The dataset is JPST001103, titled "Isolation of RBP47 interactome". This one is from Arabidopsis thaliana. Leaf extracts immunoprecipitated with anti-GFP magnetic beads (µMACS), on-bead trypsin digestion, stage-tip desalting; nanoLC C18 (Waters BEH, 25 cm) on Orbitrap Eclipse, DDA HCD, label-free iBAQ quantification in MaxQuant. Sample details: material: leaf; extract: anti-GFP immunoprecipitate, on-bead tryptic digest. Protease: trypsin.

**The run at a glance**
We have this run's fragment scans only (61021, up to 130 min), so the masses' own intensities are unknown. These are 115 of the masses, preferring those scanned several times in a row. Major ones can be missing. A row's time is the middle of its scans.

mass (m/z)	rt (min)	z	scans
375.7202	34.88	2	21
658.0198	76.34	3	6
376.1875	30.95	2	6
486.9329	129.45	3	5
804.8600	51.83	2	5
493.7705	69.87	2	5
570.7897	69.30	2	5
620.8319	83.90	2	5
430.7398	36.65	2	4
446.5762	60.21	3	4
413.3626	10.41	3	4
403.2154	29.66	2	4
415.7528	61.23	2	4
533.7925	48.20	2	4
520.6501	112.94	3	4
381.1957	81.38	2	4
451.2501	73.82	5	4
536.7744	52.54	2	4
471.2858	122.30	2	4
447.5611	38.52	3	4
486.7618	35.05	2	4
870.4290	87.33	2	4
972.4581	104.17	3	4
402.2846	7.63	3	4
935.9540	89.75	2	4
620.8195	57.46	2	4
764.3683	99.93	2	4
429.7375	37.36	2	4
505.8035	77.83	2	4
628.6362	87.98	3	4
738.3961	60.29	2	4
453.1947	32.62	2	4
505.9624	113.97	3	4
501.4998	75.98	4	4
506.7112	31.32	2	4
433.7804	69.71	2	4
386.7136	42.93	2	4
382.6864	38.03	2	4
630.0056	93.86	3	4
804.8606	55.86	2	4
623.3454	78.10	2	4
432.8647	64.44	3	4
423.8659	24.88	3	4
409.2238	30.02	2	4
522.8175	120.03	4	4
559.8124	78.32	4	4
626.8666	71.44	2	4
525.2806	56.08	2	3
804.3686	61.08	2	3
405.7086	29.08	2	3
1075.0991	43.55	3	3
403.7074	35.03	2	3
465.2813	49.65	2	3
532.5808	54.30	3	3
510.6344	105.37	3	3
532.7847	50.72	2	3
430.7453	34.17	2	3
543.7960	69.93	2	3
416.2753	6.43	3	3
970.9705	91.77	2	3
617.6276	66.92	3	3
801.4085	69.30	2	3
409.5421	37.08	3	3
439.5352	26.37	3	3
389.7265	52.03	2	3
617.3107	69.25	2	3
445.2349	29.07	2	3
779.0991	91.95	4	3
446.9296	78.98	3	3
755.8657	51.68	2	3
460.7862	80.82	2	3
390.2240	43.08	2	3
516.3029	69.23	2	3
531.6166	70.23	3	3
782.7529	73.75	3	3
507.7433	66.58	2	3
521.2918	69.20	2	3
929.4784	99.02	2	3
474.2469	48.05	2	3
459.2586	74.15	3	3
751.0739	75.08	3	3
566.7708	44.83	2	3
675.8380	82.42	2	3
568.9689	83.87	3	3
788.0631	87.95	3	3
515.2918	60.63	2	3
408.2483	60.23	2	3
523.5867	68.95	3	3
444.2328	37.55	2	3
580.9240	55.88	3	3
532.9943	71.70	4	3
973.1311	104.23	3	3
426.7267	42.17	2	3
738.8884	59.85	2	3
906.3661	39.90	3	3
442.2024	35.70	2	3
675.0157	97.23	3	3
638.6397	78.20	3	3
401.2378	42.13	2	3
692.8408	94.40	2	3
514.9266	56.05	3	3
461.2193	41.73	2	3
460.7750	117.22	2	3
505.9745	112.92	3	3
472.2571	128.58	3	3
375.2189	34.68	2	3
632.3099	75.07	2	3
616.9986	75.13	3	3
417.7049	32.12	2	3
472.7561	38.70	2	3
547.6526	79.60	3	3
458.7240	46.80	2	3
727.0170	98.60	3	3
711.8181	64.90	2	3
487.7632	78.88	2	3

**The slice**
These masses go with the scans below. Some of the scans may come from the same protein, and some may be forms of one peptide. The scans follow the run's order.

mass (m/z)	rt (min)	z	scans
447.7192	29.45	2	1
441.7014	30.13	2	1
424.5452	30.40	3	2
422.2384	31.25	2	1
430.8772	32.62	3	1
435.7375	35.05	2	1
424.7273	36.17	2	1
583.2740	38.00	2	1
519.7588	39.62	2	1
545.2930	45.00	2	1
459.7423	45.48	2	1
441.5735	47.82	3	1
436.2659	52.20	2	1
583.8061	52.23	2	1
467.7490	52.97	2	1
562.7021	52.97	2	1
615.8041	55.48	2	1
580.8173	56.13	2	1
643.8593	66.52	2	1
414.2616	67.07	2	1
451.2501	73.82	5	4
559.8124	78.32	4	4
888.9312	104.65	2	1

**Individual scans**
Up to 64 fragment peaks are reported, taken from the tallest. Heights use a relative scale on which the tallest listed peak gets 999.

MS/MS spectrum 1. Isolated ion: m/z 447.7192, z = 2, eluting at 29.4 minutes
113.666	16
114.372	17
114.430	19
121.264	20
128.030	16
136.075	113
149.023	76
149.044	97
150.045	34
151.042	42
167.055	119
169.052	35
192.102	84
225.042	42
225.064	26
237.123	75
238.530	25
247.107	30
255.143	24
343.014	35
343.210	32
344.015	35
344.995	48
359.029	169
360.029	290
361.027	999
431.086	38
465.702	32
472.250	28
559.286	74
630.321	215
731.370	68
First choice: YTASEAPR (prob. 0.99)
Source protein: Phosphoinositide phospholipase C 2 (PLC2, Q39033)
Explained peaks: [(136.075, "imm. Y"), (237.123, "a2"), (247.107, "b2-H2O"), (255.143, "y2-NH3"), (343.210, "y3"), (472.250, "y4"), (559.286, "y5"), (630.321, "y6"), (731.370, "y7")]

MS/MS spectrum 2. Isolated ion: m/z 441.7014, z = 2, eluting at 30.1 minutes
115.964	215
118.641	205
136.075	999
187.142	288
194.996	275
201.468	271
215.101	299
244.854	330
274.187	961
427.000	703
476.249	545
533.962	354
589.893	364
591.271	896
First choice: AGYDSDVR (prob. 0.85)
Source protein: Outer envelope pore protein 37, chloroplastic (OEP37, O80565)
Explained peaks: [(136.075, "imm. Y"), (215.101, "int. DV"), (274.187, "y2"), (476.249, "y4"), (591.271, "y5")]

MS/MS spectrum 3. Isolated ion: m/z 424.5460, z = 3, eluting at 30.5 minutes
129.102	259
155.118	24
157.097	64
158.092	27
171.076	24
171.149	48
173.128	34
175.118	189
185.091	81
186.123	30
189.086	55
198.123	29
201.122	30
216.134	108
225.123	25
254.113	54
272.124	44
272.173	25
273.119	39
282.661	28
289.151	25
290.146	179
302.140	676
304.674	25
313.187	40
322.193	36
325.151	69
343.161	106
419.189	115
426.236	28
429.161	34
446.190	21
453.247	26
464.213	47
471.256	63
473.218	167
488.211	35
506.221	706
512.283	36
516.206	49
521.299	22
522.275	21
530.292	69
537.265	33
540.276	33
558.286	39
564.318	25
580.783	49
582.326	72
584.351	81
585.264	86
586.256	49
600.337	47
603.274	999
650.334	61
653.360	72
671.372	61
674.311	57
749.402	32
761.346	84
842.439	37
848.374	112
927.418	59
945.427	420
First choice: SENVEEPSKPR (prob. 0.45)
Source protein: 25S rRNA (cytosine-C(5))-methyltransferase NOP2A (NOP2A, Q9FG73), if the peptide is right
Explained peaks: [(158.092, "y1-NH3"), (175.118, "y1"), (189.086, "a2"), (272.173, "y2"), (471.256, "y8^2+"), (584.351, "y5"), (842.439, "y7")]

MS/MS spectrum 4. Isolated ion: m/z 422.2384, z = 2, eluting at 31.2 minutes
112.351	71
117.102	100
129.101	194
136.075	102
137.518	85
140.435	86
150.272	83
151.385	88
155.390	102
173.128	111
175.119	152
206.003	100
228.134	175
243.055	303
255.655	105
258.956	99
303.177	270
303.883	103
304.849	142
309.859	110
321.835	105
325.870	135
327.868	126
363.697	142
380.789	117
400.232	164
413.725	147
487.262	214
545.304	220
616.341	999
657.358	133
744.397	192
First choice: VQALEQR (prob. 0.90)
Explained peaks: [(175.119, "y1"), (228.134, "b2"), (303.177, "y2"), (363.697, "y6-H2O^2+"), (413.725, "parent-NH3^2+"), (545.304, "y4"), (616.341, "y5"), (744.397, "y6")]

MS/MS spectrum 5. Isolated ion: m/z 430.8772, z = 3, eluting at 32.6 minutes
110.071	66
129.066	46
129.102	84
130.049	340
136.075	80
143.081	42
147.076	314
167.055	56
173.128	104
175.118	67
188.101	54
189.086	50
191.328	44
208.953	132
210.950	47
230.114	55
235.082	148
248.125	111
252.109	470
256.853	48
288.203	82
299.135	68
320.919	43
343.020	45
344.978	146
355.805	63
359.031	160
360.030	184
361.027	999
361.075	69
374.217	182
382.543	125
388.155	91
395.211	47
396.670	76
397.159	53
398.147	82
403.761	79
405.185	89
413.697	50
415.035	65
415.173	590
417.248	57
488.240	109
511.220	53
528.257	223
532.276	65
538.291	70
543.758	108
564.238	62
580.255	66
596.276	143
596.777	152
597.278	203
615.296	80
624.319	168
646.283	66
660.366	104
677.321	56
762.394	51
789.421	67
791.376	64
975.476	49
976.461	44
First choice: VSEGEEKDELR (prob. 0.90)
Source protein: Transducin/WD40 repeat-like superfamily protein (At1g29320, A0A1P8AW47)
Explained peaks: [(175.118, "y1"), (288.203, "y2"), (395.211, "y6^2+"), (417.248, "y3"), (488.240, "y8^2+"), (532.276, "y4"), (543.758, "y9-H2O^2+"), (596.276, "y10^2+"), (596.777, "y10^2+ M+1"), (597.278, "y10^2+ M+2"), (660.366, "y5"), (789.421, "y6"), (975.476, "y8")]

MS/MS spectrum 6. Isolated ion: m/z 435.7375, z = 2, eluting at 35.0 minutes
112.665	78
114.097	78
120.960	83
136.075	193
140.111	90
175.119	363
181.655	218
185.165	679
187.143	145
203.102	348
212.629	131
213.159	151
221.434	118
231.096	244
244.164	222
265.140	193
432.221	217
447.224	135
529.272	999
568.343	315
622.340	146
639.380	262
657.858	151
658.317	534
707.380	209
First choice: IVEPEQR (prob. 0.95)
Source protein: Ribulose-5-phosphate-3-epimerase, chloroplastic (RPE, Q9SAU2)
Explained peaks: [(175.119, "y1"), (185.165, "a2"), (213.159, "b2"), (265.140, "y4^2+"), (432.221, "y3"), (529.272, "y4"), (658.317, "y5")]

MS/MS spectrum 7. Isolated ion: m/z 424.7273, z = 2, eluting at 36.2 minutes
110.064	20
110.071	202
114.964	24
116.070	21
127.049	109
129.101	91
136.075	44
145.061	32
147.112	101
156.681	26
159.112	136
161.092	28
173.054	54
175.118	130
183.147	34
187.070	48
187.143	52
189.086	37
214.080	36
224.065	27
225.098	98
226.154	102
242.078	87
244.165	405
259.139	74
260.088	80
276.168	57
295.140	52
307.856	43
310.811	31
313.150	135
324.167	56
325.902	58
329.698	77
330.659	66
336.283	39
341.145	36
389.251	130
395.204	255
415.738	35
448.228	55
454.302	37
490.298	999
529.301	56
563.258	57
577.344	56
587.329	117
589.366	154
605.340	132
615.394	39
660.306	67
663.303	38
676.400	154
First choice: GDSVTITR (prob. 0.99)
Source protein: Large ribosomal subunit protein eL22z (RPL22B, Q9M9W1)
Explained peaks: [(145.061, "a2"), (173.054, "b2"), (175.118, "y1"), (242.078, "b3-H2O"), (259.139, "y2-NH3"), (260.088, "b3"), (276.168, "y2"), (329.698, "y6-H2O^2+"), (341.145, "b4-H2O"), (389.251, "y3"), (490.298, "y4"), (589.366, "y5"), (676.400, "y6")]

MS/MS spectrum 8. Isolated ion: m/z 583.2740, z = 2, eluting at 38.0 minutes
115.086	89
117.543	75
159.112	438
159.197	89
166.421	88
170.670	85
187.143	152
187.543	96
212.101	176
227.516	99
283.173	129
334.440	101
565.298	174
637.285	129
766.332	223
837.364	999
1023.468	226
First choice: AASVAEEETMK (prob. 0.90)
Source protein: GLABROUS1 enhancer-binding protein (GEBP, Q9ASZ1)
Explained peaks: [(115.086, "a2"), (212.101, "b3-H2O"), (637.285, "y5"), (766.332, "y6"), (837.364, "y7"), (1023.468, "y9")]

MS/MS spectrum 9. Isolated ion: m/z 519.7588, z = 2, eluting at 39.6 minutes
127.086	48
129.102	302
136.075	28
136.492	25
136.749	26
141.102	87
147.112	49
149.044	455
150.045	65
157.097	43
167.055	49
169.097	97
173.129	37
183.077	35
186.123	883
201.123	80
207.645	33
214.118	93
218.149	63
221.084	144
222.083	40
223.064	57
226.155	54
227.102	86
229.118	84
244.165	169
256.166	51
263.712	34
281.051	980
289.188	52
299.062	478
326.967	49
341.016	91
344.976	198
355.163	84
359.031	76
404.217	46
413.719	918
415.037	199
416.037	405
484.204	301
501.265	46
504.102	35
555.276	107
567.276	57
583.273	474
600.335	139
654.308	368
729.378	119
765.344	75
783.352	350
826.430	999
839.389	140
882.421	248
First choice: GVVESYDAAK (prob. 0.99)
Source protein: Sister chromatid cohesion protein PDS5 homolog C (PDS5C, Q8GUP3)
Explained peaks: [(129.102, "a2"), (136.075, "imm. Y"), (147.112, "y1"), (157.097, "b2"), (201.123, "y2-NH3"), (218.149, "y2"), (256.166, "b3"), (289.188, "y3"), (404.217, "y4"), (567.276, "y5"), (654.308, "y6"), (765.344, "y7-H2O"), (783.352, "y7"), (882.421, "y8")]

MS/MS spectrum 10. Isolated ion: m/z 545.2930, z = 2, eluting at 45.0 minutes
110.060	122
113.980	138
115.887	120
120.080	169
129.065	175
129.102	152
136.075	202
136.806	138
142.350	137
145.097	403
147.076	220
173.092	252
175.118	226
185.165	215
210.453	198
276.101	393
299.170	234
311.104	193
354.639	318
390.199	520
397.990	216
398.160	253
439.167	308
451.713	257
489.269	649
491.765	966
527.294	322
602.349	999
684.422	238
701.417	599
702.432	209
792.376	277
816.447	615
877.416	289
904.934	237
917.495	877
First choice: ATTDVLVNEK (prob. 0.99)
Source protein: DEK domain-containing chromatin-associated protein 4 (DEK4, F4K4Y5)
Explained peaks: [(129.102, "y1-H2O"), (145.097, "a2"), (173.092, "b2"), (390.199, "y3"), (489.269, "y4"), (602.349, "y5"), (701.417, "y6"), (816.447, "y7"), (917.495, "y8")]

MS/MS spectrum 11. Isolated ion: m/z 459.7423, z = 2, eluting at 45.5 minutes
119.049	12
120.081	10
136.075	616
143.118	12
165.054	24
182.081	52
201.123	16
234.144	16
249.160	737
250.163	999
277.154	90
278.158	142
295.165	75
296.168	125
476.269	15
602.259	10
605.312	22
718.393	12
First choice: EALEELSK (prob. 0.90)
Source protein: Ribonuclease J (RNJ, Q84W56) (or a close relative)
Explained peaks: [(234.144, "y2"), (476.269, "y4"), (605.312, "y5"), (718.393, "y6")]

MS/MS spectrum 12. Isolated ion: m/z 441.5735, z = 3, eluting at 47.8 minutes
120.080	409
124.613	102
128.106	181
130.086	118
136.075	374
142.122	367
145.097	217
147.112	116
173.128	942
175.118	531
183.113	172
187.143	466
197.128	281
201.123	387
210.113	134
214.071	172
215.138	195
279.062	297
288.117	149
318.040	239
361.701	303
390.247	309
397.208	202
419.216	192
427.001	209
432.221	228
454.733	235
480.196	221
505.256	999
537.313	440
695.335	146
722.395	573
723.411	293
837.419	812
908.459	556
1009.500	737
First choice: ITVTADGQFSKR (prob. 0.99)
Source protein: Large ribosomal subunit protein eL22z (RPL22B, Q9M9W1) (or a close relative)
Explained peaks: [(120.080, "imm. F"), (173.128, "int. TV-CO"), (175.118, "y1"), (183.113, "int. TV-H2O"), (187.143, "a2"), (197.128, "b2-H2O"), (201.123, "int. TV"), (215.138, "b2"), (288.117, "int. TAD"), (361.701, "y6^2+"), (390.247, "y3"), (419.216, "y7^2+"), (454.733, "y8^2+"), (505.256, "y9^2+"), (537.313, "y4"), (722.395, "y6"), (837.419, "y7"), (908.459, "y8"), (1009.500, "y9")]

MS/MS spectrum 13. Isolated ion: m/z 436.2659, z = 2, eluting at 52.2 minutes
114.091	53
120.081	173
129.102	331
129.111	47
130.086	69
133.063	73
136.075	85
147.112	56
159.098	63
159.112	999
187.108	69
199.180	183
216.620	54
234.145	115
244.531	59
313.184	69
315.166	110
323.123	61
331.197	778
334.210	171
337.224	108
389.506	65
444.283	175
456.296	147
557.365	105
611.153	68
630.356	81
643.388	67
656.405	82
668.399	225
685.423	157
First choice: SVQILPSK (prob. 0.99)
Source protein: Sister chromatid cohesion protein PDS5 homolog C (PDS5C, Q8GUP3)
Explained peaks: [(129.102, "y1-H2O"), (130.086, "y1-NH3"), (147.112, "y1"), (159.112, "a2"), (187.108, "b2"), (234.145, "y2"), (313.184, "y3-H2O"), (315.166, "b3"), (331.197, "y3"), (334.210, "y6-H2O^2+"), (444.283, "y4"), (557.365, "y5"), (668.399, "y6-NH3"), (685.423, "y6")]

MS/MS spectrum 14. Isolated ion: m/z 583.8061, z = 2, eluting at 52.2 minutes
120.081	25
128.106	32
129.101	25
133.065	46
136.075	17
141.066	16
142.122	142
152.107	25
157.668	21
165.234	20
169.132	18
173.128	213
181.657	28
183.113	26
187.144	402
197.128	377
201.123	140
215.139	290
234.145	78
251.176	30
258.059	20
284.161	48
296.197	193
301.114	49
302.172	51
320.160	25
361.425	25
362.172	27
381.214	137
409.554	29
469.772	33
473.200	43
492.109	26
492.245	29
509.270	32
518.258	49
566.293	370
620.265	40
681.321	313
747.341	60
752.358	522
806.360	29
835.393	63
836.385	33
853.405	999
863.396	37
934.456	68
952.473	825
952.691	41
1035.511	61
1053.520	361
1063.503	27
Against scan 12, the neutral mass is about 156.10 Da lighter. Recurring here: that scan's b2. Shifted by that mass: that scan's y3 to 234.145 (y2 here), y4 to 381.214 (y3 here), y6 to 566.293 (y5 here), y7 to 681.321 (y6 here), y8 to 752.358 (y7 here).
First choice: ITVTADGQFSK (prob. 0.99)
Source protein: Large ribosomal subunit protein eL22z (RPL22B, Q9M9W1) (or a close relative)
Explained peaks: [(120.081, "imm. F"), (129.101, "y1-H2O"), (173.128, "int. TV-CO"), (183.113, "int. TV-H2O"), (187.144, "a2"), (197.128, "b2-H2O"), (201.123, "int. TV"), (215.139, "b2"), (234.145, "y2"), (284.161, "int. TVT-H2O"), (296.197, "b3-H2O"), (301.114, "int. DGQ"), (302.172, "int. TVT"), (381.214, "y3"), (492.245, "y4-NH3"), (509.270, "y4"), (518.258, "y10-H2O^2+"), (566.293, "y5"), (681.321, "y6"), (752.358, "y7"), (835.393, "y8-H2O"), (836.385, "y8-NH3"), (853.405, "y8"), (934.456, "y9-H2O"), (952.473, "y9"), (1035.511, "y10-H2O"), (1053.520, "y10")]

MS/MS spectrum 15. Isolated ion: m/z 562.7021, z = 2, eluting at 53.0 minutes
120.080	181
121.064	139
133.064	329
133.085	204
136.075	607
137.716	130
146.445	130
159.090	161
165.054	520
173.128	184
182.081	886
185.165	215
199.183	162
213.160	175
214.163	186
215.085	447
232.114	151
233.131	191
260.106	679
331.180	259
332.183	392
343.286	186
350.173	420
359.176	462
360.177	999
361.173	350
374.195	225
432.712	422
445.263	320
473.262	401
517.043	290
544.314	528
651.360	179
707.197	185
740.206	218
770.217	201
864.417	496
First choice: unknown

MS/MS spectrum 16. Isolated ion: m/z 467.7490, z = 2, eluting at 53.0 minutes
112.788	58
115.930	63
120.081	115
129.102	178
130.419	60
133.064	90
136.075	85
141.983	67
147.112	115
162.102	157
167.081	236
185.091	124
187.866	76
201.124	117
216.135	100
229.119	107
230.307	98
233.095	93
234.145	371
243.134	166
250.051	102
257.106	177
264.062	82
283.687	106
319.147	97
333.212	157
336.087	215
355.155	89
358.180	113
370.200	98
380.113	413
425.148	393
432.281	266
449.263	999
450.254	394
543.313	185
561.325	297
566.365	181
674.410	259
First choice: EMLEVVSK (prob. 0.99)
Source protein: DEK domain-containing chromatin-associated protein 2 (DEK2, Q84JB7)
Explained peaks: [(129.102, "y1-H2O"), (147.112, "y1"), (216.135, "y2-H2O"), (233.095, "a2"), (234.145, "y2"), (333.212, "y3"), (432.281, "y4"), (543.313, "y5-H2O"), (561.325, "y5"), (674.410, "y6")]

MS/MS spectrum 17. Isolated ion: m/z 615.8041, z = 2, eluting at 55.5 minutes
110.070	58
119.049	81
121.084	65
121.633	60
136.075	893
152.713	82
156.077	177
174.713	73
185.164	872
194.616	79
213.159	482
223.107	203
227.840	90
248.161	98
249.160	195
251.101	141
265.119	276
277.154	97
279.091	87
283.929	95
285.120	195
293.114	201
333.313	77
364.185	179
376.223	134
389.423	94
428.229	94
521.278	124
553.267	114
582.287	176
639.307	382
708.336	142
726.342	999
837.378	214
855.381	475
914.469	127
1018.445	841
First choice: LVYDYSNTGAK (prob. 0.90)
Source protein: Protein SMAX1-LIKE 4 (SMXL4, Q9SZR3)
Explained peaks: [(136.075, "imm. Y"), (185.164, "a2"), (213.159, "b2"), (223.107, "int. YS-CO"), (251.101, "int. YS"), (376.223, "b3"), (837.378, "b7-H2O"), (855.381, "b7"), (1018.445, "y9")]

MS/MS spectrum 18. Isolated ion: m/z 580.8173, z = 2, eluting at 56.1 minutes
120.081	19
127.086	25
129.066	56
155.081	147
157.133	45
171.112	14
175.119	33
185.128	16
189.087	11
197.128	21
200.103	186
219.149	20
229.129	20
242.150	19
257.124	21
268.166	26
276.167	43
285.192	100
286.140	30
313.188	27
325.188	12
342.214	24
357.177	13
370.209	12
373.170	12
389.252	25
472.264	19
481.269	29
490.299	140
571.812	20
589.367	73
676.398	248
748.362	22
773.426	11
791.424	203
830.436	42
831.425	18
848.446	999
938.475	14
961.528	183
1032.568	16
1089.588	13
Against scan 7, the neutral mass is about 312.18 Da heavier. Shared peaks include that scan's y1, y2, y3, y4, y5 and y6.
First choice: AGALGDSVTITR (prob. 0.99)
Source protein: Large ribosomal subunit protein eL22z (RPL22B, Q9M9W1)
Explained peaks: [(129.066, "b2"), (157.133, "int. AL-CO"), (171.112, "int. LG"), (175.119, "y1"), (185.128, "int. AL"), (200.103, "b3"), (242.150, "int. GAL"), (276.167, "y2"), (285.192, "a4"), (286.140, "int. LGD"), (313.188, "b4"), (342.214, "a5"), (357.177, "int. ALGD"), (370.209, "b5"), (373.170, "int. LGDS"), (389.252, "y3"), (472.264, "y9-H2O^2+"), (481.269, "y9^2+"), (490.299, "y4"), (571.812, "parent-H2O^2+"), (589.367, "y5"), (676.398, "y6"), (791.424, "y7"), (830.436, "y8-H2O"), (831.425, "y8-NH3"), (848.446, "y8"), (961.528, "y9"), (1032.568, "y10"), (1089.588, "y11")]

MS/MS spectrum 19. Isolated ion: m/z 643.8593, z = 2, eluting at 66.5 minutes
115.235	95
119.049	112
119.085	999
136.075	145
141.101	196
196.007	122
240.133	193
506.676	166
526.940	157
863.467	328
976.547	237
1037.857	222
First choice: APAALGPYSQAIK (prob. 0.90)
Source protein: Reactive Intermediate Deaminase A, chloroplastic (RIDA, Q94JQ4)
Explained peaks: [(136.075, "imm. Y"), (141.101, "a2"), (240.133, "b3"), (863.467, "y8"), (976.547, "y9")]

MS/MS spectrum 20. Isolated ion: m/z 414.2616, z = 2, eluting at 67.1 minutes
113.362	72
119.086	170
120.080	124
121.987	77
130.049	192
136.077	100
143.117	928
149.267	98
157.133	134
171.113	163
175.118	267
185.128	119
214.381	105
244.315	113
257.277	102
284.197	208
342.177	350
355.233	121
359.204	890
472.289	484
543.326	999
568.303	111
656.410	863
First choice: AVILSPAR via the M+1 peak (prob. 0.40)
Source protein: DEAD-box ATP-dependent RNA helicase 57 (RH57, Q84TG1), if the peptide is right
Explained peaks: [(143.117, "a2"), (171.113, "b2"), (175.118, "y1"), (284.197, "b3"), (543.326, "y5"), (656.410, "y6")]

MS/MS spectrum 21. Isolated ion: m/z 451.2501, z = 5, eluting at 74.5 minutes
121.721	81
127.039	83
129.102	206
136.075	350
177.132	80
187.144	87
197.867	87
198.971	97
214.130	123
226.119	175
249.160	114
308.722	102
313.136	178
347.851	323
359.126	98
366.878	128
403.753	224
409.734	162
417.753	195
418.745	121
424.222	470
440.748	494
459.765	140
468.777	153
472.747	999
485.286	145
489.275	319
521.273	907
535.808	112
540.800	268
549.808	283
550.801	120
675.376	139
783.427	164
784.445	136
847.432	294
First choice: GRPKAPQVYTIPPPKEQM(ox)AK (prob. 0.90)
Explained peaks: [(129.102, "y1-H2O"), (136.075, "imm. Y"), (214.130, "b2"), (226.119, "int. PQ"), (347.851, "y9^3+"), (366.878, "b10^3+"), (417.753, "b8^2+"), (424.222, "y7^2+"), (440.748, "y8-CH4SO^2+"), (472.747, "y8^2+"), (489.275, "y9-CH4SO^2+"), (521.273, "y9^2+"), (540.800, "b10-H2O^2+"), (549.808, "b10^2+"), (847.432, "y7")]

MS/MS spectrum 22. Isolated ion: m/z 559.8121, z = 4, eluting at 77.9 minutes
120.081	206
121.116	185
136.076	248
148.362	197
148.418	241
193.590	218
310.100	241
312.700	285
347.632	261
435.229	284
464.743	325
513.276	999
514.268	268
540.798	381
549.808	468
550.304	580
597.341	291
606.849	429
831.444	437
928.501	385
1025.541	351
Relative to scan 21, this peptide measures about 15.99 Da lighter. Shared peaks include that scan's b10^2+. Moved by the same mass, divided by the ion's charge: scan 21's y7 to 831.444, y8^2+ to 464.743, y9^2+ to 513.276.
First choice: GRPKAPQVYTIPPPKEQMAK (prob. 0.60)
Explained peaks: [(136.076, "imm. Y"), (464.743, "y8^2+"), (513.276, "y9^2+"), (540.798, "b10-H2O^2+"), (549.808, "b10^2+"), (550.304, "b10^2+ M+1"), (597.341, "b11-H2O^2+"), (831.444, "y7"), (928.501, "y8"), (1025.541, "y9")]

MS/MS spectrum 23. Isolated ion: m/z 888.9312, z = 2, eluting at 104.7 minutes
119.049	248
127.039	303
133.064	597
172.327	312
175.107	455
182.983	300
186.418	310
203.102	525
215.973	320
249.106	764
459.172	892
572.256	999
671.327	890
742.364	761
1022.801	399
First choice: DDVELVAVNDPFITTE (prob. 0.90)
Source protein: Glyceraldehyde-3-phosphate dehydrogenase GAPC2, cytosolic (GAPC2, Q9FX54) (or a close relative)
Explained peaks: [(175.107, "int. TT-CO"), (203.102, "int. TT"), (249.106, "y2"), (459.172, "b4"), (572.256, "b5"), (671.327, "b6"), (742.364, "b7")]

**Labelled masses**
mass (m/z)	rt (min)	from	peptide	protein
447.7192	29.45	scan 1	YTASEAPR	PLC2
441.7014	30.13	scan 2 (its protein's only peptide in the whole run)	AGYDSDVR	OEP37 (rests on one peptide)
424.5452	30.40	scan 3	SENVEEPSKPR (only a guess)	NOP2A, if the peptide is right
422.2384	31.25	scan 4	VQALEQR	-
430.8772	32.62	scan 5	VSEGEEKDELR	Transducin/WD40 repeat-like superfamily protein (A0A1P8AW47)
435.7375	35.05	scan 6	IVEPEQR	RPE
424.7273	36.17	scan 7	GDSVTITR	RPL22B
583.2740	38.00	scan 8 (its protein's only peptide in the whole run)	AASVAEEETMK	GEBP (rests on one peptide)
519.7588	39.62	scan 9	GVVESYDAAK	PDS5C
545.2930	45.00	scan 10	ATTDVLVNEK	DEK4
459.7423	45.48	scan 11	EALEELSK	RNJ (or a close relative)
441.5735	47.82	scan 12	ITVTADGQFSKR	RPL22B (or a close relative)
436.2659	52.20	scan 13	SVQILPSK	PDS5C
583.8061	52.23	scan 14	ITVTADGQFSK	RPL22B (or a close relative)
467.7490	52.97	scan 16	EMLEVVSK	DEK2
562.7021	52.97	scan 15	unknown	-
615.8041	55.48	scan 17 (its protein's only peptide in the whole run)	LVYDYSNTGAK	SMXL4 (rests on one peptide)
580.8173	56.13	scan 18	AGALGDSVTITR	RPL22B
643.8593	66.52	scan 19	APAALGPYSQAIK	RIDA
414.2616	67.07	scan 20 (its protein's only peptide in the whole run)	AVILSPAR via the M+1 peak (only a guess)	RH57, if the peptide is right (rests on one peptide)
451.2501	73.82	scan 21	GRPKAPQVYTIPPPKEQM(ox)AK	-
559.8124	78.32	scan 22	GRPKAPQVYTIPPPKEQMAK (uncertain)	-
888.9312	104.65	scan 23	DDVELVAVNDPFITTE	GAPC2 (or a close relative)

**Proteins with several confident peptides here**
- Scans 7, 12, 14 and 18: 4 peptides of Large ribosomal subunit protein eL22z (RPL22B, Q9M9W1). These scans cover residues 50-61 and 66-77 of its 124 residues. 2 of the peptides could also come from a close relative.
- Scans 9 and 13: 2 peptides of Sister chromatid cohesion protein PDS5 homolog C (PDS5C, Q8GUP3). These scans cover residues 418-425 and 626-635 of its 873 residues.